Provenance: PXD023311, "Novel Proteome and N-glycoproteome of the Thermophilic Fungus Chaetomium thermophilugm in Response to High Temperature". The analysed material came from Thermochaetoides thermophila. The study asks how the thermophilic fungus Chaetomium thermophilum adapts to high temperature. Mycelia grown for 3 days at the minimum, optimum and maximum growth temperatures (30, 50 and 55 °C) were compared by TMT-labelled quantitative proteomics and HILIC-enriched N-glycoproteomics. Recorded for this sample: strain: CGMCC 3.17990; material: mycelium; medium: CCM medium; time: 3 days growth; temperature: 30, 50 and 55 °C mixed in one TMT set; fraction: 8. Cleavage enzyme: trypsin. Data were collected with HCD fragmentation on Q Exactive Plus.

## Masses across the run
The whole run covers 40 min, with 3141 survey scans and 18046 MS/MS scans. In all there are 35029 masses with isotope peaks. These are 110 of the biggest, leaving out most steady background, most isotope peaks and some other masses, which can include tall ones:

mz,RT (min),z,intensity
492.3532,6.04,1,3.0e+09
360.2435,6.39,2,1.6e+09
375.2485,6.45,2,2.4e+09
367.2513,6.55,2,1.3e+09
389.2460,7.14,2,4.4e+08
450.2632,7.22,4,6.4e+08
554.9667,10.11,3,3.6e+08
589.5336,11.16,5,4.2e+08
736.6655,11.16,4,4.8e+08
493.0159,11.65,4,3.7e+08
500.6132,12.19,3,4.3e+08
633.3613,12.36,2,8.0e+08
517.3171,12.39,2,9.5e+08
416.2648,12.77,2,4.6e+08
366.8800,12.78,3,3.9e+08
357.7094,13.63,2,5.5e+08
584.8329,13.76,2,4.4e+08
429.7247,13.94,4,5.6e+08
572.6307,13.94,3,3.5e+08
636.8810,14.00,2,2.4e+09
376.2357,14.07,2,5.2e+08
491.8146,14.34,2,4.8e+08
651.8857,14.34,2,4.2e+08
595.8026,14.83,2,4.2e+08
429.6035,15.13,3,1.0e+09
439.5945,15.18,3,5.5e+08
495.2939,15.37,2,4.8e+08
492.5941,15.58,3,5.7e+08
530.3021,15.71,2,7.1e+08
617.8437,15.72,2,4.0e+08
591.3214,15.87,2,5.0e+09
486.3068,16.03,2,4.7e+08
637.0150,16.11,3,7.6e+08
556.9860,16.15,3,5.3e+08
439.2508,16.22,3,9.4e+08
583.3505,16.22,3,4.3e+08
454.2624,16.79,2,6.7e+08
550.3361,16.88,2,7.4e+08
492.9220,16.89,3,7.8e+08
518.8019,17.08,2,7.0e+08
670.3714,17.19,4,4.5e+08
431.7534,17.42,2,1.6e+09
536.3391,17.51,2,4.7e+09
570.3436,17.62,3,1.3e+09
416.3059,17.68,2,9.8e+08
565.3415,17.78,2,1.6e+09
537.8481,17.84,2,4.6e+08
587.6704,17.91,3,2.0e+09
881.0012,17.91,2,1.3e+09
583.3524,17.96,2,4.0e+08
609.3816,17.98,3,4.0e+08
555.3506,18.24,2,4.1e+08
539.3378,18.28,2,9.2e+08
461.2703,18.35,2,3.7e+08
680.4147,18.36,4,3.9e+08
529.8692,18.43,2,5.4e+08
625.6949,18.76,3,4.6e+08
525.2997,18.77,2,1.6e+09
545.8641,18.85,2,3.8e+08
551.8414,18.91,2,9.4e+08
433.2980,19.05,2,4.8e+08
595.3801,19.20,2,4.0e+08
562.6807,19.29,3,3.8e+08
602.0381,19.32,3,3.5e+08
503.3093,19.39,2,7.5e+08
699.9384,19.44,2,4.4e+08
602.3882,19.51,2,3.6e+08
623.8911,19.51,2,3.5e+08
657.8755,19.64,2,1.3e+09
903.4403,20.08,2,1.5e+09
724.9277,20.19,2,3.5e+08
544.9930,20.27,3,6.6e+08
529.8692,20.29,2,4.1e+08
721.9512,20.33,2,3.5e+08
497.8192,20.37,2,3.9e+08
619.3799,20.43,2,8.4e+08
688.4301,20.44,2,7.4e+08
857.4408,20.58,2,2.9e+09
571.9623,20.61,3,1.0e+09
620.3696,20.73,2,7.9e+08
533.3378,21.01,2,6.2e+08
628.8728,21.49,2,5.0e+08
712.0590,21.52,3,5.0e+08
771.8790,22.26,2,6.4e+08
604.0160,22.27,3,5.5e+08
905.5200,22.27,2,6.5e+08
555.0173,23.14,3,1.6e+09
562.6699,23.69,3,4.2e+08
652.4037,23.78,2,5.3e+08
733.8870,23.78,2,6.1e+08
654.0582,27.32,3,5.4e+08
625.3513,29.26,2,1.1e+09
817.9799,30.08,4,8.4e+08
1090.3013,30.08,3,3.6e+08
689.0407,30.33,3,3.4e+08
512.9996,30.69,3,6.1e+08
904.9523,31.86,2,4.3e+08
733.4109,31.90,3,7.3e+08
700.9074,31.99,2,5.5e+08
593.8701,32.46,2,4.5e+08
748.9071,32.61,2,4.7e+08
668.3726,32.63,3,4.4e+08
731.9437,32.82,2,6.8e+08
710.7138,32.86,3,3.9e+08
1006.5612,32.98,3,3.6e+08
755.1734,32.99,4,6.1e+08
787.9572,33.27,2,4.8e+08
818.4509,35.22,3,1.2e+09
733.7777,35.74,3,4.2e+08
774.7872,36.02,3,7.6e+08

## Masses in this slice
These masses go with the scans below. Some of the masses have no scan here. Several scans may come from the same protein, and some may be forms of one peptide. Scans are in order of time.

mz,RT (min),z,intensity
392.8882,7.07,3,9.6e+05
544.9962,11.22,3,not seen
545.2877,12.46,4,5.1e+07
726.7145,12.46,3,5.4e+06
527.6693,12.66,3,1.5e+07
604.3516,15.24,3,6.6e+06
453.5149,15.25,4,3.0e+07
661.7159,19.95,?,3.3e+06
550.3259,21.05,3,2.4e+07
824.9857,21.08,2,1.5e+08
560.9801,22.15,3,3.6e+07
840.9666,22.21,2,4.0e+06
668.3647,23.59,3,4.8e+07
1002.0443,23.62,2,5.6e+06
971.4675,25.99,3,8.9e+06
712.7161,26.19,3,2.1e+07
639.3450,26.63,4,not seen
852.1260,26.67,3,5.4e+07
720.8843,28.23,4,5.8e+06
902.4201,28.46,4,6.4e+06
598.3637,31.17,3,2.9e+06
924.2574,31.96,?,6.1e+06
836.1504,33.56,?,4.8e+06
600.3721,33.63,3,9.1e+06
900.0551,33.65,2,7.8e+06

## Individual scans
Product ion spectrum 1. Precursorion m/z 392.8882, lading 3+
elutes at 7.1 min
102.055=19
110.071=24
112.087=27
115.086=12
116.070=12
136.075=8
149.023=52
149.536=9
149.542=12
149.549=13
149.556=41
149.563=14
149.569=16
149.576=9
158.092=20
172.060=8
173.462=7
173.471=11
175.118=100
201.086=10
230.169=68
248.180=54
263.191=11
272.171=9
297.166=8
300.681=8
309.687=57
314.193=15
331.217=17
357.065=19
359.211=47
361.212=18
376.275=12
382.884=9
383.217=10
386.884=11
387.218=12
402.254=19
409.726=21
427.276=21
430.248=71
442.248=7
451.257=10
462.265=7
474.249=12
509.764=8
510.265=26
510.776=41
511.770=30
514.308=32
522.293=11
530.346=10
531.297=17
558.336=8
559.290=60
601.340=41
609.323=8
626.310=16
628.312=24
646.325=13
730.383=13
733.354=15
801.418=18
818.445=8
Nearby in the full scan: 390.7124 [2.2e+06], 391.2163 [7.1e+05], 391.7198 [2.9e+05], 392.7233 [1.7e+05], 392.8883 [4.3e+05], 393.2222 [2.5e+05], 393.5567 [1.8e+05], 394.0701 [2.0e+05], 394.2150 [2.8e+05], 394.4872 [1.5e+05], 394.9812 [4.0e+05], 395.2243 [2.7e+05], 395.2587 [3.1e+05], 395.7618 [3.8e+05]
Possible identities: {"(tmt)-EAESSLRR": "99%"}
From: Kinetochore protein Spc24 (CTHT_0030010, G0S8I5, Chaetomium thermophilum)
Fragment ions: 175.118 [y1] | 430.248 [b2] | 230.169 [cleaved tag] | 559.290 [b3] | 309.687 [y5^2] | 359.211 [b1] | 601.340 [y5-17] | 514.308 [y4-17] | 112.087 [immonium R-17] | 628.312 [b4-18] | 409.726 [y7^2] | 427.276 [y3-17] | 158.092 [y1-17] | 102.055 [immonium E] | 402.254 [a2] | 801.418 [y7-17] | 531.297 [a3] | 331.217 [y2] | 733.354 [b5] | 314.193 [y2-17] | 730.383 [y6-17] | 646.325 [b4] | 387.218 [parent-18^3 13C] | 386.884 [parent-18^3] | 201.086 [int AE] | 818.445 [y7] | 300.681 [y5-18^2]

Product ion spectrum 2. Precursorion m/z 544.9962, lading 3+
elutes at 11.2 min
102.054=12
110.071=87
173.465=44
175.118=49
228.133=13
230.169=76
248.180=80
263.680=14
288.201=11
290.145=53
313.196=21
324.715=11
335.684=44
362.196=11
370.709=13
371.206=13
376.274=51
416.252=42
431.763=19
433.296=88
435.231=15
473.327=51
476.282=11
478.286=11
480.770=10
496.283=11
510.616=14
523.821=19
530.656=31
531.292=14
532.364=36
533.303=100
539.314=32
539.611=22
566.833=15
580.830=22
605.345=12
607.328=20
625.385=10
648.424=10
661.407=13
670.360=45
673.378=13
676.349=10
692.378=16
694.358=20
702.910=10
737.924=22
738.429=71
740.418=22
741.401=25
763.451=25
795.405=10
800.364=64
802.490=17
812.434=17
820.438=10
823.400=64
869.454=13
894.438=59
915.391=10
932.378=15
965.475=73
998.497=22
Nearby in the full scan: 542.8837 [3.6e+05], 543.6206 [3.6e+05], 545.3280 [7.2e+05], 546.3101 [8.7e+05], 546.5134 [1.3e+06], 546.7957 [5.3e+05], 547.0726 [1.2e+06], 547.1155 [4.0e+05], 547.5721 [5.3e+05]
Possible identities: {"(tmt)-K(tmt)EDETVPK(tmt)": "65%"}
From: Glucose-6-phosphate 1-dehydrogenase (CTHT_0057650, G0SCL4, Chaetomium thermophilum), if the peptide is right
Fragment ions: 230.169 [cleaved tag] | 376.274 [y1] | 473.327 [y2] | 416.252 [b3^2] | 539.314 [parent-17^3] | 580.830 [b6^2] | 802.490 [y5] | 531.292 [b5^2] | 102.054 [immonium E] | 480.770 [b4^2]

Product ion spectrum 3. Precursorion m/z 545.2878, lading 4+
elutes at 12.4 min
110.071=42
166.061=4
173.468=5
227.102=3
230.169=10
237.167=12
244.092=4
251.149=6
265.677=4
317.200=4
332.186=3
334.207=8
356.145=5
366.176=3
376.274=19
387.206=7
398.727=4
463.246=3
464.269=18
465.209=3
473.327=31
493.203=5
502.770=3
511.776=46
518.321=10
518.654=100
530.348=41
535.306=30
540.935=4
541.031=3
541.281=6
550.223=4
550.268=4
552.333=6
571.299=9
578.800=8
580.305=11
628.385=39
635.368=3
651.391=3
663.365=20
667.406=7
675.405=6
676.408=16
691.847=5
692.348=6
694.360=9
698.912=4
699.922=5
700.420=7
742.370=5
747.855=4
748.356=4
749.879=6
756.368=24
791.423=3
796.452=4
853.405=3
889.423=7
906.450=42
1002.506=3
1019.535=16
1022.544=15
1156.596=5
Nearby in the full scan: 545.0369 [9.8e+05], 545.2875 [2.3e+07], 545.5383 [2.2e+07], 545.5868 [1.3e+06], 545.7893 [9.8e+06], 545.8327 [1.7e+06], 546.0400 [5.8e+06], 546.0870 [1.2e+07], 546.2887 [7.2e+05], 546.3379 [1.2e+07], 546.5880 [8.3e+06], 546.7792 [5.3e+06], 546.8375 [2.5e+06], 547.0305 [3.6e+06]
Possible identities: {"(tmt)-SFAQQDIHPEEHGPK(tmt)": "99%"}
From: Eukaryotic translation initiation factor 3 subunit B (PRT1, G0RXS6, Chaetomium thermophilum)
Fragment ions: 511.776 [y7^2] | 906.450 [b6] | 110.071 [immonium H] | 530.348 [y3] | 473.327 [y2] | 535.306 [b3] | 756.368 [b11^2] | 663.365 [b4] | 376.274 [y1] | 464.269 [b2] | 1019.535 [b7] | 1022.544 [y7] | 237.167 [y2^2] | 580.305 [y8^2] | 230.169 [cleaved tag] | 571.299 [y8-18^2] | 694.360 [y10^2] | 334.207 [y4^2] | 578.800 [b8^2] | 889.423 [b6-17] | 667.406 [y4] | 387.206 [y8^3] | 541.281 [parent-17^4 13C] | 251.149 [int IH] | 749.879 [y11-17^2] | 692.348 [b10^2 13C] | 691.847 [b10^2] | 356.145 [int PEE] | 1156.596 [b8] | 493.203 [int HPEE] | 550.223 [int PEEHG] | 244.092 [int QD] | 748.356 [b11-17^2 13C] | 747.855 [b11-17^2] | 265.677 [y3^2] | 398.727 [y5^2] | 796.452 [y5] | 550.268 [b12^3] | 317.200 [b1] | 541.031 [parent-17^4] | 853.405 [b13^2] | 1002.506 [b7-17] | 502.770 [y7-18^2] | 463.246 [y6^2] | 227.102 [int PE] | 791.423 [b5] | 635.368 [a4] | 366.176 [int DIH]

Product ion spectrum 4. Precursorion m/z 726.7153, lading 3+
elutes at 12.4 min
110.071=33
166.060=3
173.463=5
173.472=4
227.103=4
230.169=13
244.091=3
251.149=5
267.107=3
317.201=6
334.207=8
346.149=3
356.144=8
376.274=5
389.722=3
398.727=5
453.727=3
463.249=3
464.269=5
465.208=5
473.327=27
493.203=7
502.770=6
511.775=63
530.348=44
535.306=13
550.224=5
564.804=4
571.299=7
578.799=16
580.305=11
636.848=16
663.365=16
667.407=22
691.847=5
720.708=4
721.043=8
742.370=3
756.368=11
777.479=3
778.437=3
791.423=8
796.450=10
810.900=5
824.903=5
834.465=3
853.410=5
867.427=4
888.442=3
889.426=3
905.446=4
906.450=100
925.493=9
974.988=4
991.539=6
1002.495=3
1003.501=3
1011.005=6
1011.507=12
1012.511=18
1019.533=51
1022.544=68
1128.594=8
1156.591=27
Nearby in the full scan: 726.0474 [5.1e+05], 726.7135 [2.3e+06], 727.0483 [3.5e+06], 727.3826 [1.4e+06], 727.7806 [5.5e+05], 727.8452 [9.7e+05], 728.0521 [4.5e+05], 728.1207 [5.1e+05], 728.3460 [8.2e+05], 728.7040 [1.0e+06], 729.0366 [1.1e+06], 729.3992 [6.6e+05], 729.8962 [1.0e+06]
The same neutral mass as scan 3, in a different charge state and at about the same time. Shared peaks include scan 3's y4, y4^2, y5, y5^2, y6^2, y7, y7^2 and y8^2.
Possible identities: {"(tmt)-SFAQQDIHPEEHGPK(tmt)": "99%"}
From: Eukaryotic translation initiation factor 3 subunit B (PRT1, G0RXS6, Chaetomium thermophilum)
Fragment ions: 906.450 [b6] | 1022.544 [y7] | 511.775 [y7^2] | 1019.533 [b7] | 530.348 [y3] | 110.071 [immonium H] | 473.327 [y2] | 1156.591 [b8] | 667.407 [y4] | 578.799 [b8^2] | 663.365 [b4] | 636.848 [y9^2] | 230.169 [cleaved tag] | 535.306 [b3] | 580.305 [y8^2] | 756.368 [b11^2] | 796.450 [y5] | 925.493 [y6] | 356.144 [int PEE] | 334.207 [y4^2] | 1128.594 [a8] | 791.423 [b5] | 721.043 [parent-17^3] | 571.299 [y8-18^2] | 493.203 [int HPEE] | 317.201 [b1] | 502.770 [y7-18^2] | 991.539 [a7] | 824.903 [b12^2] | 853.410 [b13^2] | 464.269 [b2] | 376.274 [y1] | 691.847 [b10^2] | 251.149 [int IH] | 550.224 [int PEEHG] | 398.727 [y5^2] | 720.708 [parent-18^3] | 227.103 [int PE] | 463.249 [y6^2] | 389.722 [y5-18^2] | 778.437 [y5-18] | 889.426 [b6-17] | 267.107 [int EH] | 244.091 [int QD] | 888.442 [b6-18]

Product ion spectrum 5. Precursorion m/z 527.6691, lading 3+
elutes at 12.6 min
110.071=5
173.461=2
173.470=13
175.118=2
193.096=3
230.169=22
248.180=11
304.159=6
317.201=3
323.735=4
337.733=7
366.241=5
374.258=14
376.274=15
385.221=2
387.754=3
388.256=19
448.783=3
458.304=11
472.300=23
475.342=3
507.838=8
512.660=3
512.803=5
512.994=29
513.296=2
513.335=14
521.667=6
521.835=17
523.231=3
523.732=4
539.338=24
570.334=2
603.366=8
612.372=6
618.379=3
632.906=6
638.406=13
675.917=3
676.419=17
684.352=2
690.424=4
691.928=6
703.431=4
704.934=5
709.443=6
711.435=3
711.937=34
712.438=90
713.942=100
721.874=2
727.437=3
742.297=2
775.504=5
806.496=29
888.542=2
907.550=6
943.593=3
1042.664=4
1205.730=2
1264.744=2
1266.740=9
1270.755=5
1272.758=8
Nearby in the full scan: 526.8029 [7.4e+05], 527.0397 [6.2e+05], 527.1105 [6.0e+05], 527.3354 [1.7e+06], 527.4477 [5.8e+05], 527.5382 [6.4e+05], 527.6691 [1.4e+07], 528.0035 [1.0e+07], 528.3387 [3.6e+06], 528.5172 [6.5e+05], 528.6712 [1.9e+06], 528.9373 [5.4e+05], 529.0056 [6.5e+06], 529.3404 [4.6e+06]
Possible identities: {"(tmt)-SK(tmt)TPAVYK(tmt)": "99%"}
From: Uncharacterized protein (CTHT_0034160, G0S647, Chaetomium thermophilum)
Fragment ions: 806.496 [y5] | 539.338 [y2] | 472.300 [b5^2] | 230.169 [cleaved tag] | 388.256 [b3^2] | 521.835 [b6^2] | 376.274 [y1] | 638.406 [y3] | 603.366 [b7^2] | 337.733 [b2^2] | 709.443 [y4] | 907.550 [y6] | 521.667 [parent-18^3] | 632.906 [y7^2] | 775.504 [b3] | 1042.664 [b6] | 943.593 [b5] | 317.201 [b1] | 1205.730 [b7]

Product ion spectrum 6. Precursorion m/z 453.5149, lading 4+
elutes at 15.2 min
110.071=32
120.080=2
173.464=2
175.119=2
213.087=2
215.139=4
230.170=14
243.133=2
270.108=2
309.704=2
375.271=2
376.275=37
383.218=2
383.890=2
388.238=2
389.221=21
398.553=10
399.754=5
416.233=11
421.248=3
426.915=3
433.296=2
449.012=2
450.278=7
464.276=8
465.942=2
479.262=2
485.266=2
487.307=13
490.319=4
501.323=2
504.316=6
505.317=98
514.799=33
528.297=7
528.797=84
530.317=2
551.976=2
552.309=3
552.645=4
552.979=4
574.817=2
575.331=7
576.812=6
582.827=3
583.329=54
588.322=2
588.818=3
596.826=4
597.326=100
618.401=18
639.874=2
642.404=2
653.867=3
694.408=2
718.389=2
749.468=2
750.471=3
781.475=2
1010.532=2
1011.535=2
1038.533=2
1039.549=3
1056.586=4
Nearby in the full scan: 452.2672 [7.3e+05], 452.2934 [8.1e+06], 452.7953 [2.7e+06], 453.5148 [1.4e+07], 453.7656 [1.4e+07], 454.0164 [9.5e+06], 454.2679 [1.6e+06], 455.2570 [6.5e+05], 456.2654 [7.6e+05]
Possible identities: {"(tmt)-GELLREEHIEK(tmt)": "99%"}
From: Eukaryotic translation initiation factor 3 subunit B (PRT1, G0RXS6, Chaetomium thermophilum)
Fragment ions: 597.326 [b8^2] | 505.317 [y2] | 528.797 [b7^2] | 376.275 [y1] | 110.071 [immonium H] | 618.401 [y3] | 230.170 [cleaved tag] | 487.307 [y2-18] | 416.233 [b2] | 398.553 [b8^3] | 464.276 [b6^2] | 576.812 [y7-17^2] | 399.754 [b5^2] | 1056.586 [b7] | 215.139 [int EL-28] | 588.818 [b8-17^2] | 653.867 [b9^2] | 449.012 [parent-18^4] | 642.404 [b4] | 588.322 [b8-18^2] | 479.262 [b10^3] | 243.133 [int EL] | 388.238 [a2] | 718.389 [b10^2] | 309.704 [y3^2] | 465.942 [y9^3] | 501.323 [a3] | 781.475 [b5-17]

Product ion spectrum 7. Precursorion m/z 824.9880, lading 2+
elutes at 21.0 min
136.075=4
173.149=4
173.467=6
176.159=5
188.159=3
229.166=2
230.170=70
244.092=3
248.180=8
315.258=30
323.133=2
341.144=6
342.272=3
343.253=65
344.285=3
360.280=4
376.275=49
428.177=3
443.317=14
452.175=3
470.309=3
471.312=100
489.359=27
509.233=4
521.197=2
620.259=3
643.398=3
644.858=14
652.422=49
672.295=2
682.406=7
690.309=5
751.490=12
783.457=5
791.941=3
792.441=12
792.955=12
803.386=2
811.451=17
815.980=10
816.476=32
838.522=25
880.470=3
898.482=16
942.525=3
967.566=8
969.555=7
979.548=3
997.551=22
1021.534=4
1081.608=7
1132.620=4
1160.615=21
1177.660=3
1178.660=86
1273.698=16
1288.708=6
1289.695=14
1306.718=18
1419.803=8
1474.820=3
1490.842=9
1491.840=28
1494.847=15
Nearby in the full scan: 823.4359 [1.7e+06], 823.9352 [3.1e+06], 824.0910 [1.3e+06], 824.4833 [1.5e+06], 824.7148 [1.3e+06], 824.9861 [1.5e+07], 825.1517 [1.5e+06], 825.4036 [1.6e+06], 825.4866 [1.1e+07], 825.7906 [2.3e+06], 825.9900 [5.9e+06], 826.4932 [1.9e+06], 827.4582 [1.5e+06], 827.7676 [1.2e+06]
Possible identities: {"(tmt)-IQPNESVYIK(tmt)": "99%"}
From: Glucose-6-phosphate 1-dehydrogenase (CTHT_0057650, G0SCL4, Chaetomium thermophilum)
Fragment ions: 471.312 [b2] | 1178.660 [y8] | 230.170 [cleaved tag] | 343.253 [b1] | 652.422 [y3] | 376.275 [y1] | 816.476 [parent-17^2] | 315.258 [a1] | 489.359 [y2] | 838.522 [y5] | 997.551 [b7] | 1160.615 [b8] | 1306.718 [y9] | 811.451 [b5] | 1273.698 [b9] | 898.482 [b6] | 443.317 [a2] | 1289.695 [y9-17] | 644.858 [y9-18^2] | 751.490 [y4] | 815.980 [parent-18^2] | 967.566 [y6] | 969.555 [a7] | 1081.608 [y7] | 682.406 [b4] | 341.144 [int PNE] | 1288.708 [y9-18] | 783.457 [a5] | 690.309 [int PNESVY] | 136.075 [immonium Y] | 1132.620 [a8] | 428.177 [int PNES] | 979.548 [b7-18] | 880.470 [b6-18] | 244.092 [int NE] | 323.133 [int PNE-18]

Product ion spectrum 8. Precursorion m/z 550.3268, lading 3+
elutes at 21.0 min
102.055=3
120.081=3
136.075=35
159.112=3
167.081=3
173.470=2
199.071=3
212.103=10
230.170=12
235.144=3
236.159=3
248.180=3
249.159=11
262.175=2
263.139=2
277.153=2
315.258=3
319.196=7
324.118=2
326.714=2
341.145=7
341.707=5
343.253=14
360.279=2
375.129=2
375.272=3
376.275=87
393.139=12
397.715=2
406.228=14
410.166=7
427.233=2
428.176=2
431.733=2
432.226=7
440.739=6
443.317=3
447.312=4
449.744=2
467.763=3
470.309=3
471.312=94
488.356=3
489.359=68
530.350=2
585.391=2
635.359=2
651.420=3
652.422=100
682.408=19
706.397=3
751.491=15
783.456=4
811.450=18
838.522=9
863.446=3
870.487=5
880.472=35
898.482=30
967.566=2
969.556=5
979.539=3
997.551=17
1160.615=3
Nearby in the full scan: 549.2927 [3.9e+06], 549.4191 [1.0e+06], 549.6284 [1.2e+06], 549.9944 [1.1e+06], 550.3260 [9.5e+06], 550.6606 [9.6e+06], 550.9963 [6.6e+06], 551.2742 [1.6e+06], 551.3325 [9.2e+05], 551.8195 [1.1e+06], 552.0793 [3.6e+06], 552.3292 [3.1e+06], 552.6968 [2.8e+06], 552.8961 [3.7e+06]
Same neutral mass as scan 7, at another charge and at about the same time. The peaks in common include scan 7's b7, b8, y1, y2, y3, y4, y5 and y6.
Possible identities: {"(tmt)-IQPNESVYIK(tmt)": "99%"}
From: Glucose-6-phosphate 1-dehydrogenase (CTHT_0057650, G0SCL4, Chaetomium thermophilum)
Fragment ions: 652.422 [y3] | 471.312 [b2] | 376.275 [y1] | 489.359 [y2] | 136.075 [immonium Y] | 880.472 [b6-18] | 898.482 [b6] | 682.408 [b4] | 811.450 [b5] | 997.551 [b7] | 751.491 [y4] | 343.253 [b1] | 230.170 [cleaved tag] | 249.159 [int YI-28] | 212.103 [int PN] | 838.522 [y5] | 341.145 [int PNE] | 969.556 [a7] | 870.487 [a6] | 783.456 [a5] | 979.539 [b7-18] | 1160.615 [b8] | 235.144 [int VY-28] | 315.258 [a1] | 443.317 [a2] | 102.055 [immonium E] | 277.153 [int YI] | 967.566 [y6] | 428.176 [int PNES] | 326.714 [y3^2] | 263.139 [int VY]

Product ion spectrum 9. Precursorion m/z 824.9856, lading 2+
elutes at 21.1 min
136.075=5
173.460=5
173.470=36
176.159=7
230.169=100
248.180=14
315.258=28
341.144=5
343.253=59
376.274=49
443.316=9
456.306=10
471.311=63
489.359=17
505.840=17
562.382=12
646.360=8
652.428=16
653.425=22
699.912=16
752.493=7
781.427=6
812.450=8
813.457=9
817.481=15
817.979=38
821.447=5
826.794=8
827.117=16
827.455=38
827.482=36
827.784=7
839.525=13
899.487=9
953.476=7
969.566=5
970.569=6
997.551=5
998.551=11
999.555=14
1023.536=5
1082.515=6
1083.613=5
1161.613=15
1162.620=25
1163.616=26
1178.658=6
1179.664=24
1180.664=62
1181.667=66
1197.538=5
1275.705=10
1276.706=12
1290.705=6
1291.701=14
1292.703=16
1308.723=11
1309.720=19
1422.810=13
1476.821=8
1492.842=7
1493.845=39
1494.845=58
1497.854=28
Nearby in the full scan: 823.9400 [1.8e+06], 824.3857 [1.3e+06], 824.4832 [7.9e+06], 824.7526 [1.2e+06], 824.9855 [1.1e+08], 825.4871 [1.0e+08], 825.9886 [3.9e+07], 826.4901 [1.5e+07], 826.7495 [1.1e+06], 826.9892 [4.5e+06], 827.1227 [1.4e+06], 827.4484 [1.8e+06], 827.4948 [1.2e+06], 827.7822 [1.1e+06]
The same neutral mass as scan 8, at another charge and at about the same time. Shared peaks include that scan's b1, b2, b7, y1 and y2.
Possible identities: {"(tmt)-IQPNESVYIK(tmt)": "99%"}
From: Glucose-6-phosphate 1-dehydrogenase (CTHT_0057650, G0SCL4, Chaetomium thermophilum)
Fragment ions: 230.169 [cleaved tag] | 471.311 [b2] | 343.253 [b1] | 376.274 [y1] | 315.258 [a1] | 489.359 [y2] | 443.316 [a2] | 1178.658 [y8] | 136.075 [immonium Y] | 997.551 [b7] | 341.144 [int PNE]

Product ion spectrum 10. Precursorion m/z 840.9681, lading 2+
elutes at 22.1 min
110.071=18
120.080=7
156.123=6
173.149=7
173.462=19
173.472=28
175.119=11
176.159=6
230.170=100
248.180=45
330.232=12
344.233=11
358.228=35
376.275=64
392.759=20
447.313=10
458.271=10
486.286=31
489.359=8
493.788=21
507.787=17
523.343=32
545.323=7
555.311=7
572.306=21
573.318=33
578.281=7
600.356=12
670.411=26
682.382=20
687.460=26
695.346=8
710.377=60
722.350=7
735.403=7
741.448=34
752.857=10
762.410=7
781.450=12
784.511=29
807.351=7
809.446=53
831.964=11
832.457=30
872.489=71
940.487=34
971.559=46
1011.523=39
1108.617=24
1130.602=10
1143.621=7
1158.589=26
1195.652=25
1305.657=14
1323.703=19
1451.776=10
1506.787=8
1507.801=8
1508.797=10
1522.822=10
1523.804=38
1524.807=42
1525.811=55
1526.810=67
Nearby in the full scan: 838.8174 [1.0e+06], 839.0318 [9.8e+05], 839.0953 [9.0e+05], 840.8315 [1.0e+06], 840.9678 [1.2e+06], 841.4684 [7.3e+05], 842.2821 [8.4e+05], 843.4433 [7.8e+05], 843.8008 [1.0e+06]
Possible identities: {"(tmt)-QQSHVMAFFK(tmt)": "99%"}
From: NADH-ubiquinone oxidoreductase B14 subunit-like protein (CTHT_0023140, G0S4Q3, Chaetomium thermophilum)
Fragment ions: 230.170 [cleaved tag] | 872.489 [y5] | 376.275 [y1] | 710.377 [b4] | 809.446 [b5] | 971.559 [y6] | 1011.523 [b7] | 358.228 [b1] | 940.487 [b6] | 741.448 [y4] | 573.318 [b3] | 523.343 [y2] | 486.286 [b2] | 832.457 [parent-17^2] | 1158.589 [b8] | 670.411 [y3] | 1195.652 [y8] | 1108.617 [y7] | 682.382 [a4] | 1323.703 [y9] | 110.071 [immonium H] | 1305.657 [b9] | 330.232 [a1] | 781.450 [a5] | 831.964 [parent-18^2] | 1130.602 [a8] | 545.323 [a3] | 555.311 [b3-18] | 120.080 [immonium F]

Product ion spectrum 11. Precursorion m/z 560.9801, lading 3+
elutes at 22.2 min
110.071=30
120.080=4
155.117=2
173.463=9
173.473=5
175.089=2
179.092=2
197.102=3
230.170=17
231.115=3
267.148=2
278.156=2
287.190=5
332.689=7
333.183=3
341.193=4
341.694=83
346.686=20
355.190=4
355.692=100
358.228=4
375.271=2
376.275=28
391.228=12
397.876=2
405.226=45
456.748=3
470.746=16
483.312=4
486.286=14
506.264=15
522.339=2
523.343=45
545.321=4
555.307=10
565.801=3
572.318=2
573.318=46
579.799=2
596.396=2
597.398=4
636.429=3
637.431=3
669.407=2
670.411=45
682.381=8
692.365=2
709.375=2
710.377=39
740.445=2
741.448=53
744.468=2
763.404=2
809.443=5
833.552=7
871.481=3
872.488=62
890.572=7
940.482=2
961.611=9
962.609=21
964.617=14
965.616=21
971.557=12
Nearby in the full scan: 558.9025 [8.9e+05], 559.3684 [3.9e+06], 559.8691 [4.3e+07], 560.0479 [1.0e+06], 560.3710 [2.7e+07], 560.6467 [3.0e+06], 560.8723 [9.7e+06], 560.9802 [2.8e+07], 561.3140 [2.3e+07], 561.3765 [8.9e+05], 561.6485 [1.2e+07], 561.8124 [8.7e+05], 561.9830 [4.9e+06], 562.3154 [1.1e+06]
Same neutral mass as scan 10, in a different charge state and at about the same time. Recurring here: that scan's b5, b6, y1, y2, y3, y4, y5 and y6.
Possible identities: {"(tmt)-QQSHVMAFFK(tmt)": "99%"}
From: NADH-ubiquinone oxidoreductase B14 subunit-like protein (CTHT_0023140, G0S4Q3, Chaetomium thermophilum)
Fragment ions: 355.692 [b4^2] | 872.488 [y5] | 741.448 [y4] | 573.318 [b3] | 670.411 [y3] | 405.226 [b5^2] | 523.343 [y2] | 710.377 [b4] | 110.071 [immonium H] | 376.275 [y1] | 346.686 [b4-18^2] | 230.170 [cleaved tag] | 470.746 [b6^2] | 506.264 [b7^2] | 486.286 [b2] | 971.557 [y6] | 555.307 [parent-17^3] | 682.381 [a4] | 809.443 [b5] | 545.321 [a3] | 358.228 [b1] | 120.080 [immonium F] | 231.115 [int VM] | 692.365 [b4-18] | 579.799 [b8^2] | 940.482 [b6]

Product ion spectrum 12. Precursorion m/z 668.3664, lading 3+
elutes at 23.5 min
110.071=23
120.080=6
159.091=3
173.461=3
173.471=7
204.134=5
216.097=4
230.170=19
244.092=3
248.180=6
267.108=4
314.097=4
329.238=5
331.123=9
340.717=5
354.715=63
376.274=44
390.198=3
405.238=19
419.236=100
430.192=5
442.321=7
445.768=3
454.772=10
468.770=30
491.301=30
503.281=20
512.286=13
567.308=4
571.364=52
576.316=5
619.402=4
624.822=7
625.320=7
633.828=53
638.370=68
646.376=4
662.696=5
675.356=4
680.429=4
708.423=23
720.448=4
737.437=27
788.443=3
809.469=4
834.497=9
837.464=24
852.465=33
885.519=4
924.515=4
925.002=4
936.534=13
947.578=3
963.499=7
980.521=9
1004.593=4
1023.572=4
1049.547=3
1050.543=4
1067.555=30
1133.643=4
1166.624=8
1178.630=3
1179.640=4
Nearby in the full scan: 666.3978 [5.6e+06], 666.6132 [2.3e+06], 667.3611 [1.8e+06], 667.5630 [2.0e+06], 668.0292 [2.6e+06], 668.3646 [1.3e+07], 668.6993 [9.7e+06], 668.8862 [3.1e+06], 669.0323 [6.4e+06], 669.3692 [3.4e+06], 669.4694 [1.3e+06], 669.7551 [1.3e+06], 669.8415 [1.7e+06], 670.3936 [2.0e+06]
Possible identities: {"(tmt)-VLEHEVSQDVFDK(tmt)": "99%"}
From: Ste24 endopeptidase (CTHT_0065460, G0SG88, Chaetomium thermophilum)
Fragment ions: 419.236 [b5^2] | 638.370 [y3] | 354.715 [b4^2] | 633.828 [b9^2] | 571.364 [b3] | 376.274 [y1] | 852.465 [y5] | 1067.555 [y7] | 491.301 [y2] | 468.770 [b6^2] | 737.437 [y4] | 837.464 [b5] | 110.071 [immonium H] | 708.423 [b4] | 503.281 [b7-18^2] | 230.170 [cleaved tag] | 512.286 [b7^2] | 936.534 [b6] | 331.123 [int SQD] | 980.521 [y6] | 1166.624 [y8] | 625.320 [b9-17^2] | 624.822 [b9-18^2] | 963.499 [y6-17] | 442.321 [b2] | 120.080 [immonium F] | 662.696 [parent-17^3] | 329.238 [b1] | 430.192 [int VSQD] | 576.316 [b8^2] | 809.469 [a5] | 267.108 [int EH] | 216.097 [int SQ] | 680.429 [a4] | 567.308 [b8-18^2] | 1023.572 [b7] | 244.092 [int QD] | 1049.547 [y7-18]

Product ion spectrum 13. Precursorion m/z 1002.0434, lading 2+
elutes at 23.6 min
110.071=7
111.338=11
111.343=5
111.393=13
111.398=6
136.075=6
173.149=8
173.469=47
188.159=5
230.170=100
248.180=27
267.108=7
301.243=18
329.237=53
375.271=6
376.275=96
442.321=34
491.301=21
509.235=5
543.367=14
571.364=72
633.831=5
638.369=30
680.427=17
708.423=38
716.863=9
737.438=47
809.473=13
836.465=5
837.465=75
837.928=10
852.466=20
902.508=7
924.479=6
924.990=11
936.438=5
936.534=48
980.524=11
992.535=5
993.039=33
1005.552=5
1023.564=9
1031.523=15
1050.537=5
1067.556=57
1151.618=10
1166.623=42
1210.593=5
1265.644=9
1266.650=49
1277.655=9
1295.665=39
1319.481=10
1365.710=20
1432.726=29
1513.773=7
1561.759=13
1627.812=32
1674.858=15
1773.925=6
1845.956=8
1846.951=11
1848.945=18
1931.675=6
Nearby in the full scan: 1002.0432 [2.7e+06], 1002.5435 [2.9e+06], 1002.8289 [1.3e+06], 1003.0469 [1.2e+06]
The same neutral mass as scan 12, in a different charge state and at about the same time. Shared peaks include scan 12's y1, y2, y3, y4, y5, y6, y7 and y8.
Possible identities: {"(tmt)-VLEHEVSQDVFDK(tmt)": "99%"}
From: Ste24 endopeptidase (CTHT_0065460, G0SG88, Chaetomium thermophilum)
Fragment ions: 230.170 [cleaved tag] | 376.275 [y1] | 837.465 [b5] | 571.364 [b3] | 1067.556 [y7] | 329.237 [b1] | 1266.650 [b9] | 936.534 [b6] | 737.438 [y4] | 1166.623 [y8] | 1295.665 [y9] | 708.423 [b4] | 442.321 [b2] | 993.039 [parent-18^2] | 1627.812 [b12] | 638.369 [y3] | 1432.726 [y10] | 491.301 [y2] | 852.466 [y5] | 1365.710 [b10] | 301.243 [a1] | 680.427 [a4] | 1674.858 [y12] | 543.367 [a3] | 1561.759 [y11] | 809.473 [a5] | 980.524 [y6] | 837.928 [y12^2] | 1151.618 [b8] | 1277.655 [y9-18] | 1023.564 [b7] | 716.863 [y10^2] | 110.071 [immonium H] | 267.108 [int EH] | 633.831 [b9^2] | 509.235 [int LEHE] | 1005.552 [b7-18] | 1050.537 [y7-17]

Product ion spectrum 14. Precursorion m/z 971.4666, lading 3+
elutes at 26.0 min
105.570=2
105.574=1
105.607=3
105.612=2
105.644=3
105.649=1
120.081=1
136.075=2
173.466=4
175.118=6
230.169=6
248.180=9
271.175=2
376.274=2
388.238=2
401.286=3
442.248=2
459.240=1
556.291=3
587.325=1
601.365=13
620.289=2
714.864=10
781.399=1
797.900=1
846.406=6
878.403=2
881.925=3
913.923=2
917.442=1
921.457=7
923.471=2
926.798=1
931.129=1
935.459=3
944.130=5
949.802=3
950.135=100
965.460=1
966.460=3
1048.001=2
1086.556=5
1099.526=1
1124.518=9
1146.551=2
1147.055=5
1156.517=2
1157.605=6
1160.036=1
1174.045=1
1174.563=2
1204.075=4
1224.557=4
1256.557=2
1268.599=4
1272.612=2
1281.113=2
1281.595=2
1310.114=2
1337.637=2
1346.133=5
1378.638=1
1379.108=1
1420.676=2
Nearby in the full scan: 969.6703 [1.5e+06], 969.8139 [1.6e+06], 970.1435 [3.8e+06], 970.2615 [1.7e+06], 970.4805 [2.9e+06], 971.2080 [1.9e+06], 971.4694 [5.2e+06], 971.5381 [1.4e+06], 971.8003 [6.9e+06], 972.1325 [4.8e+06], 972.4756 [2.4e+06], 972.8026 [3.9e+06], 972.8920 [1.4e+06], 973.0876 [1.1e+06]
Possible identities: {"(tmt)-M(ox)ENPTYSSTLDRDAPWSDAEILR": "99%"}
From: Uncharacterized protein (CTHT_0034160, G0S647, Chaetomium thermophilum)
Fragment ions: 950.135 [parent-64^3] | 601.365 [y5] | 714.864 [y12^2] | 175.118 [y1] | 230.169 [cleaved tag] | 1147.055 [y20^2] | 1086.556 [y9] | 1204.075 [y21^2] | 1268.599 [y22^2] | 556.291 [b3-64] | 401.286 [y3] | 1156.517 [b18^2] | 1420.676 [b11-64] | 878.403 [b13^2] | 1256.557 [b9] | 620.289 [b3] | 442.248 [b2-64] | 913.923 [b14^2] | 1272.612 [y11] | 1048.001 [y18^2] | 271.175 [y2-17] | 136.075 [immonium Y] | 965.460 [parent-18^3]

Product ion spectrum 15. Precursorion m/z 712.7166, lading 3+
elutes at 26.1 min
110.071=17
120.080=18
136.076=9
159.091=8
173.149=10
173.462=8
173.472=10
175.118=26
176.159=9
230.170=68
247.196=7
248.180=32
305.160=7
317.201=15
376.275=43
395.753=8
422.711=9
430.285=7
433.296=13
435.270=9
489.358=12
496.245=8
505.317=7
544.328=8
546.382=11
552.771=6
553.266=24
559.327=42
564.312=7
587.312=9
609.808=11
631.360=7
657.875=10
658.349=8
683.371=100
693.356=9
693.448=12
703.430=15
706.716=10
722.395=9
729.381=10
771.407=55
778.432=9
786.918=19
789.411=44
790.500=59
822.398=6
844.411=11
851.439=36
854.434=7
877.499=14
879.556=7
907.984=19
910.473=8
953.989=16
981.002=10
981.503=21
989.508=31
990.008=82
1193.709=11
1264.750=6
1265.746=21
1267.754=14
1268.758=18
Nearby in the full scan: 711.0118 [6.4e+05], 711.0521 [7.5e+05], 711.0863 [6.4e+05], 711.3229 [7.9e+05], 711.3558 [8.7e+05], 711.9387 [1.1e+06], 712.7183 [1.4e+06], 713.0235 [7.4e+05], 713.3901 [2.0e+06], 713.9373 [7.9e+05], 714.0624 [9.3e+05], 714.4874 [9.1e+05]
Possible identities: {"(tmt)-SLEPDWK(tmt)EEEIFR": "99%"}
From: Glucose-6-phosphate 1-dehydrogenase (CTHT_0057650, G0SCL4, Chaetomium thermophilum)
Fragment ions: 683.371 [y8^2] | 230.170 [cleaved tag] | 771.407 [b5] | 789.411 [y10^2] | 559.327 [b3] | 851.439 [b10^2] | 175.118 [y1] | 786.918 [b9^2] | 907.984 [b11^2] | 120.080 [immonium F] | 317.201 [b1] | 657.875 [b7^2] | 706.716 [parent-18^3] | 722.395 [b8^2] | 693.356 [y5] | 435.270 [y3] | 159.091 [immonium W] | 910.473 [y12^2] | 564.312 [y4] | 305.160 [y2-17] | 430.285 [b2] | 822.398 [y6]

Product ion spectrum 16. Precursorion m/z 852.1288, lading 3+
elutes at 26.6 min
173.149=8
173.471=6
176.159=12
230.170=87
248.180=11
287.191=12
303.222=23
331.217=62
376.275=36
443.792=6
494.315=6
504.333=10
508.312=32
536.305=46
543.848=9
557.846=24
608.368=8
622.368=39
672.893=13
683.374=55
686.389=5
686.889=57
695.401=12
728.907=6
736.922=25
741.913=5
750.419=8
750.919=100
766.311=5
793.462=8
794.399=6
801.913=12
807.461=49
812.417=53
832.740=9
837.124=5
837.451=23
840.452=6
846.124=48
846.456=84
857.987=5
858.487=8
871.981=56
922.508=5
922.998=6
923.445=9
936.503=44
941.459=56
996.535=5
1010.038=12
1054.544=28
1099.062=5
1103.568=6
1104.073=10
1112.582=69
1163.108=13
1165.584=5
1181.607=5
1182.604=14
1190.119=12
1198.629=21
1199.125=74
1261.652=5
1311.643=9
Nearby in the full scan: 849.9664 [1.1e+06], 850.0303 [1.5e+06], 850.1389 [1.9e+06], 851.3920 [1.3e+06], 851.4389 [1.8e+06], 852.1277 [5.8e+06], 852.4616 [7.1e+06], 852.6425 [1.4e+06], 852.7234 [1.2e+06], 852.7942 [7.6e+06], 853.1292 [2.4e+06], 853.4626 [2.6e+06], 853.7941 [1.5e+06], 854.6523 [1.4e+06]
Possible identities: {"(tmt)-TPTK(tmt)EVEEQLEEFC(cam)K(tmt)": "99%"}
From: Glucose-6-phosphate 1-dehydrogenase (CTHT_0057650, G0SCL4, Chaetomium thermophilum)
Fragment ions: 750.919 [b9^2] | 230.170 [cleaved tag] | 846.456 [parent-17^3] | 1112.582 [y14^2] | 331.217 [b1] | 686.889 [b8^2] | 941.459 [y5] | 871.981 [b11^2] | 683.374 [y3] | 812.417 [y4] | 807.461 [b10^2] | 846.124 [parent-18^3] | 536.305 [y2] | 936.503 [b12^2] | 622.368 [b7^2] | 376.275 [y1] | 508.312 [b5^2] | 1054.544 [y6] | 557.846 [b6^2] | 303.222 [a1] | 1182.604 [y7] | 1010.038 [b13^2] | 1104.073 [y14-17^2] | 923.445 [y5-18] | 1311.643 [y8] | 794.399 [y4-18] | 1103.568 [y14-18^2] | 443.792 [b4^2] | 1165.584 [y7-17] | 741.913 [b9-18^2]

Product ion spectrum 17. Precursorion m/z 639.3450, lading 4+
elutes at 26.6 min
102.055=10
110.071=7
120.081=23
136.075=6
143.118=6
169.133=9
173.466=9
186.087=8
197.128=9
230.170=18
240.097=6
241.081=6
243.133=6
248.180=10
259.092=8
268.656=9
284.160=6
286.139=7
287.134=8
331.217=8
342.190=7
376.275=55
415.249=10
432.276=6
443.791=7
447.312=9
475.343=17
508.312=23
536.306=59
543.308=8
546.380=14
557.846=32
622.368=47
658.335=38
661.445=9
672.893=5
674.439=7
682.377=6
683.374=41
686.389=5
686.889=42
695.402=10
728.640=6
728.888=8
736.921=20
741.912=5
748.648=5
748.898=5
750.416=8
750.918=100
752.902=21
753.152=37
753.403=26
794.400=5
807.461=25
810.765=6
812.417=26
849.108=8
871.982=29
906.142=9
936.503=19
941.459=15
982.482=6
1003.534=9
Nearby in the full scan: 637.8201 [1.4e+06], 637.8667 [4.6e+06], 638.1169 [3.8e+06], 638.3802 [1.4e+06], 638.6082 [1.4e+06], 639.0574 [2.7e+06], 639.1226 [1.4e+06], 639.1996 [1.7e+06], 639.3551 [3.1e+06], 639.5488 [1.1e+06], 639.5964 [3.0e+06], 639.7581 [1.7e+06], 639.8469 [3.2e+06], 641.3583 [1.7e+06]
The same neutral mass as scan 16, at another charge and at about the same time. Shared peaks include that scan's b10^2, b11^2, b12^2, y1, y2, y3, y4 and y5.
Possible identities: {"(tmt)-TPTK(tmt)EVEEQLEEFC(cam)K(tmt)": "99%"}
From: Glucose-6-phosphate 1-dehydrogenase (CTHT_0057650, G0SCL4, Chaetomium thermophilum)
Fragment ions: 750.918 [b9^2] | 536.306 [y2] | 376.275 [y1] | 622.368 [b7^2] | 686.889 [b8^2] | 683.374 [y3] | 557.846 [b6^2] | 871.982 [b11^2] | 812.417 [y4] | 807.461 [b10^2] | 508.312 [b5^2] | 120.081 [immonium F] | 936.503 [b12^2] | 230.170 [cleaved tag] | 941.459 [y5] | 102.055 [immonium E] | 268.656 [y2^2] | 331.217 [b1] | 259.092 [int EE] | 443.791 [b4^2] | 342.190 [y3^2] | 243.133 [int LE] | 241.081 [int EE-18] | 794.400 [y4-18] | 741.912 [b9-18^2]

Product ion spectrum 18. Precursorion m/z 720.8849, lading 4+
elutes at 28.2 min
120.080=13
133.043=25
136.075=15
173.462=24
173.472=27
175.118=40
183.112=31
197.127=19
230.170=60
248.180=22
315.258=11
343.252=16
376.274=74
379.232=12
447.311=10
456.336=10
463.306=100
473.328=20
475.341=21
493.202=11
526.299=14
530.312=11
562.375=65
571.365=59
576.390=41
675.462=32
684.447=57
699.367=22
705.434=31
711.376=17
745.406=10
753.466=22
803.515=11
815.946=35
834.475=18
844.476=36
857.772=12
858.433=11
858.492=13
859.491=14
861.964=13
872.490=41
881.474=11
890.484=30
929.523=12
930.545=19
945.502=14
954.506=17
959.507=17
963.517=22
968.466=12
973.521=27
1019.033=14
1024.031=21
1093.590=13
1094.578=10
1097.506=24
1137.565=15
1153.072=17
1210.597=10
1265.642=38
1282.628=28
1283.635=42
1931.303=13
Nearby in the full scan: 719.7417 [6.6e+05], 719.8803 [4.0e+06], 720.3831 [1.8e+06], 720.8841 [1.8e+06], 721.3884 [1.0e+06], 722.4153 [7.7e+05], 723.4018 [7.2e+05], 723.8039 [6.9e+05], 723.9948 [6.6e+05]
Possible identities: unknown

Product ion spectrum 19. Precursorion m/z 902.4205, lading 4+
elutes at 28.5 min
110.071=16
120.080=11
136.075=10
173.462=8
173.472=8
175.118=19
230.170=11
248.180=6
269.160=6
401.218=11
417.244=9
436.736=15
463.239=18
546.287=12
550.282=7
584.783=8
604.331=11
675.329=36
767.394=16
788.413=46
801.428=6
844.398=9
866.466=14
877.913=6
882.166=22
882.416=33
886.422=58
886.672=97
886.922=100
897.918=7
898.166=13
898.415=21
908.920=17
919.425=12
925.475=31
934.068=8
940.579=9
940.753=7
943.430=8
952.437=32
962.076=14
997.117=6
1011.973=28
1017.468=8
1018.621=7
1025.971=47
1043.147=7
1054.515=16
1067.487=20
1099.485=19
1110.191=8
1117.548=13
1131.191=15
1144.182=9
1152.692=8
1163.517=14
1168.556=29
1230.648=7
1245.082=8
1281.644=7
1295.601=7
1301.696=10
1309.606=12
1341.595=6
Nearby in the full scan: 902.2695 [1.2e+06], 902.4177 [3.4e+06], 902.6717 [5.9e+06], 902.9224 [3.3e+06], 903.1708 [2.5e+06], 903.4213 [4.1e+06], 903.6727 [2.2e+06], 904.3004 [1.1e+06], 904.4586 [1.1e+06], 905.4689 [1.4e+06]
Possible identities: {"(tmt)-LC(cam)TYVSGQYDRDESFM(ox)QLNEHLEELER": "99%"}
From: Glucose-6-phosphate 1-dehydrogenase (CTHT_0057650, G0SCL4, Chaetomium thermophilum)
Fragment ions: 886.922 [y14-18^2] | 886.672 [parent-64^4 13C] | 886.422 [parent-64^4] | 1025.971 [b15^2] | 788.413 [y6] | 675.329 [y5] | 952.437 [b14^2] | 925.475 [y7] | 1168.556 [y9] | 898.415 [parent-17^4 13C] | 175.118 [y1] | 1099.485 [b16^2] | 463.239 [y7^2] | 908.920 [b13^2] | 767.394 [b4] | 1054.515 [y8] | 110.071 [immonium H] | 866.466 [b5] | 1163.517 [b17^2] | 898.166 [parent-17^4] | 546.287 [y4] | 604.331 [b3] | 120.080 [immonium F] | 230.170 [cleaved tag] | 136.075 [immonium Y] | 844.398 [b12^2] | 417.244 [y3] | 943.430 [b14-18^2] | 584.783 [y9^2] | 1281.644 [y10] | 897.918 [parent-18^4] | 1341.595 [b20^2]

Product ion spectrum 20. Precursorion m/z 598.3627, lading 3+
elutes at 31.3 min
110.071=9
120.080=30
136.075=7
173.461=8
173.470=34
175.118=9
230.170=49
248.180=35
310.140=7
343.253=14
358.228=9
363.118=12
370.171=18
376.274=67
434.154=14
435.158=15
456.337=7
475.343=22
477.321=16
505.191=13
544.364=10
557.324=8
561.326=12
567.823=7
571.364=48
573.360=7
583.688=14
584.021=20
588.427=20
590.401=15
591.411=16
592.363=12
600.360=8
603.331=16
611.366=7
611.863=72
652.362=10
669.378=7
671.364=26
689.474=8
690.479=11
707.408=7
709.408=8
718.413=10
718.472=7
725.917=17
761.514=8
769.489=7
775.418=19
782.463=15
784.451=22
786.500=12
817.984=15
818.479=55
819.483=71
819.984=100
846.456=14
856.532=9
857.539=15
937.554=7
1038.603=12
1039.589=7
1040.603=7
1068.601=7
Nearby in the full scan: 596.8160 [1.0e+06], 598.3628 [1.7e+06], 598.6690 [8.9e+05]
Possible identities: unidentified

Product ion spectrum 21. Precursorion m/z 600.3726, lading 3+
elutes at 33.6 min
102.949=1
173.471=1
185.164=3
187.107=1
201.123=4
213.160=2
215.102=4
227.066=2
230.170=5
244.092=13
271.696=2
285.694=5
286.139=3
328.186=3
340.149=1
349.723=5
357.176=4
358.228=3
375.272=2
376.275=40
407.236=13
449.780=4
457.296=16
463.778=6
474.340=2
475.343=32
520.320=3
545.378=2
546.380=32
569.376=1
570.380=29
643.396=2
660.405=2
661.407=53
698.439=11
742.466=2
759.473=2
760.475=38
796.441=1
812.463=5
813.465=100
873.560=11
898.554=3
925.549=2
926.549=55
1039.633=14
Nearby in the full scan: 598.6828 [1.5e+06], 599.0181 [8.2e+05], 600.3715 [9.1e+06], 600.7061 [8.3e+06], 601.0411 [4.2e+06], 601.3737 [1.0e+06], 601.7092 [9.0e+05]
Possible identities: {"(tmt)-QVIQDIIVDAVK(tmt)": "99%"}
From: ribonucleoside-diphosphate reductase (CTHT_0071060, G0SFJ5, Chaetomium thermophilum)
Fragment ions: 813.465 [b5] | 926.549 [b6] | 661.407 [y4] | 376.275 [y1] | 760.475 [y5] | 546.380 [y3] | 475.343 [y2] | 570.380 [b3] | 457.296 [b2] | 1039.633 [b7] | 244.092 [int QD] | 873.560 [y6] | 698.439 [b4] | 230.170 [cleaved tag] | 357.176 [int IQD] | 215.102 [int VD] | 358.228 [b1] | 328.186 [int IVD] | 286.139 [int VDA] | 898.554 [a6] | 185.164 [int VI-28] | 213.160 [int VI] | 643.396 [y4-18] | 742.466 [y5-18] | 796.441 [b5-17] | 187.107 [int VD-28]

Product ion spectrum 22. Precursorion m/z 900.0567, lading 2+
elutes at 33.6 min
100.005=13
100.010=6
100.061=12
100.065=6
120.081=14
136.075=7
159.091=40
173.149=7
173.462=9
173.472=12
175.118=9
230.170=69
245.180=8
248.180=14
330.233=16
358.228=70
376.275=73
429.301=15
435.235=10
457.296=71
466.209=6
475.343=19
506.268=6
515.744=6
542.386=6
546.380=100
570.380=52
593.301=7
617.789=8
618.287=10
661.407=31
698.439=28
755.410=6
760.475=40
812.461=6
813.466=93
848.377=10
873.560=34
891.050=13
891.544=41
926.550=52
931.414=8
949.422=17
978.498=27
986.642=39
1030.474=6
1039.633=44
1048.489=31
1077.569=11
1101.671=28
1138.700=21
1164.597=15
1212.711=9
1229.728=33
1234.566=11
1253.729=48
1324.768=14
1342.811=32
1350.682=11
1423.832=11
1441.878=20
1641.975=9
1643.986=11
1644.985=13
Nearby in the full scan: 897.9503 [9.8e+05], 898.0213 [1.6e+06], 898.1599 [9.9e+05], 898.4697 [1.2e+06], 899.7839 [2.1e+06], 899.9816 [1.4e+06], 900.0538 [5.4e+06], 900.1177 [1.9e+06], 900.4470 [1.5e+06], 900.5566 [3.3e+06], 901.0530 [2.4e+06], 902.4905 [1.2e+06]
The same neutral mass as scan 21, at another charge and at about the same time. The peaks in common include scan 21's b6, b7, y1, y2, y3, y4, y5 and y6.
Possible identities: {"(tmt)-QVIQDIIVDAVK(tmt)": "99%"}
From: ribonucleoside-diphosphate reductase (CTHT_0071060, G0SFJ5, Chaetomium thermophilum)
Fragment ions: 546.380 [y3] | 813.466 [b5] | 376.275 [y1] | 457.296 [b2] | 358.228 [b1] | 230.170 [cleaved tag] | 926.550 [b6] | 570.380 [b3] | 1253.729 [b9] | 1039.633 [b7] | 891.544 [parent-17^2] | 760.475 [y5] | 986.642 [y7] | 873.560 [y6] | 1229.728 [y9] | 1342.811 [y10] | 661.407 [y4] | 1101.671 [y8] | 698.439 [b4] | 1138.700 [b8] | 1441.878 [y11] | 475.343 [y2] | 330.233 [a1] | 429.301 [a2] | 1324.768 [b10] | 891.050 [parent-18^2] | 1423.832 [b11] | 1212.711 [y9-17] | 542.386 [a3]

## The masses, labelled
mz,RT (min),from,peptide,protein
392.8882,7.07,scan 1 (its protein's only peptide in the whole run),(tmt)-EAESSLRR,Kinetochore protein Spc24 (G0S8I5) (rests on one peptide)
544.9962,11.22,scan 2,(tmt)-K(tmt)EDETVPK(tmt) (uncertain),"Glucose-6-phosphate 1-dehydrogenase (G0SCL4), if the peptide is right"
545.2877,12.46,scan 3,(tmt)-SFAQQDIHPEEHGPK(tmt),PRT1
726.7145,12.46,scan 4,(tmt)-SFAQQDIHPEEHGPK(tmt),PRT1
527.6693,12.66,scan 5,(tmt)-SK(tmt)TPAVYK(tmt),Uncharacterized protein (G0S647)
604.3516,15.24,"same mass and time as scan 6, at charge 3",(tmt)-GELLREEHIEK(tmt),PRT1
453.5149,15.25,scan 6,(tmt)-GELLREEHIEK(tmt),PRT1
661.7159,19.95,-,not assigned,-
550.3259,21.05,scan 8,(tmt)-IQPNESVYIK(tmt),Glucose-6-phosphate 1-dehydrogenase (G0SCL4)
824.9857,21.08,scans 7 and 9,(tmt)-IQPNESVYIK(tmt),Glucose-6-phosphate 1-dehydrogenase (G0SCL4)
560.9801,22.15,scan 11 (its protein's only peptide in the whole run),(tmt)-QQSHVMAFFK(tmt),NADH-ubiquinone oxidoreductase B14 subunit-like protein (G0S4Q3) (rests on one peptide)
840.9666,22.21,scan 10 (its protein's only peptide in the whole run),(tmt)-QQSHVMAFFK(tmt),NADH-ubiquinone oxidoreductase B14 subunit-like protein (G0S4Q3) (rests on one peptide)
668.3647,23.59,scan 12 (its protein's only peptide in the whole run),(tmt)-VLEHEVSQDVFDK(tmt),Ste24 endopeptidase (G0SG88) (rests on one peptide)
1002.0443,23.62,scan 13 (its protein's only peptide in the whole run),(tmt)-VLEHEVSQDVFDK(tmt),Ste24 endopeptidase (G0SG88) (rests on one peptide)
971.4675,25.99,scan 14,(tmt)-M(ox)ENPTYSSTLDRDAPWSDAEILR,Uncharacterized protein (G0S647)
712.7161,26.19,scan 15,(tmt)-SLEPDWK(tmt)EEEIFR,Glucose-6-phosphate 1-dehydrogenase (G0SCL4)
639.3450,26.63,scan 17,(tmt)-TPTK(tmt)EVEEQLEEFC(cam)K(tmt),Glucose-6-phosphate 1-dehydrogenase (G0SCL4)
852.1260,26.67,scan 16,(tmt)-TPTK(tmt)EVEEQLEEFC(cam)K(tmt),Glucose-6-phosphate 1-dehydrogenase (G0SCL4)
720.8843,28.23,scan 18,not assigned,-
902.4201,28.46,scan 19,(tmt)-LC(cam)TYVSGQYDRDESFM(ox)QLNEHLEELER,Glucose-6-phosphate 1-dehydrogenase (G0SCL4)
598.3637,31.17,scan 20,not assigned,-
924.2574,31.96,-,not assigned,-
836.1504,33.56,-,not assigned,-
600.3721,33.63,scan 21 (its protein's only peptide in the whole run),(tmt)-QVIQDIIVDAVK(tmt),ribonucleoside-diphosphate reductase (G0SFJ5) (rests on one peptide)
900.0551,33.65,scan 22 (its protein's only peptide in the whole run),(tmt)-QVIQDIIVDAVK(tmt),ribonucleoside-diphosphate reductase (G0SFJ5) (rests on one peptide)

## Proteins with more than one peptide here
- Scans 3, 4 and 6: 2 peptides of Eukaryotic translation initiation factor 3 subunit B (PRT1, G0RXS6, Chaetomium thermophilum). These scans cover residues 292-306 and 616-626 of its 746 residues.
- Scans 5 and 14: 2 peptides of Uncharacterized protein (CTHT_0034160, G0S647, Chaetomium thermophilum). These scans cover residues 149-156 and 369-391 of its 686 residues.
- Scans 7, 8, 9, 15, 16, 17 and 19: 4 peptides of Glucose-6-phosphate 1-dehydrogenase (CTHT_0057650, G0SCL4, Chaetomium thermophilum). These scans cover residues 75-116, 173-185 and 377-386 of its 576 residues. Scan 2 may belong here too.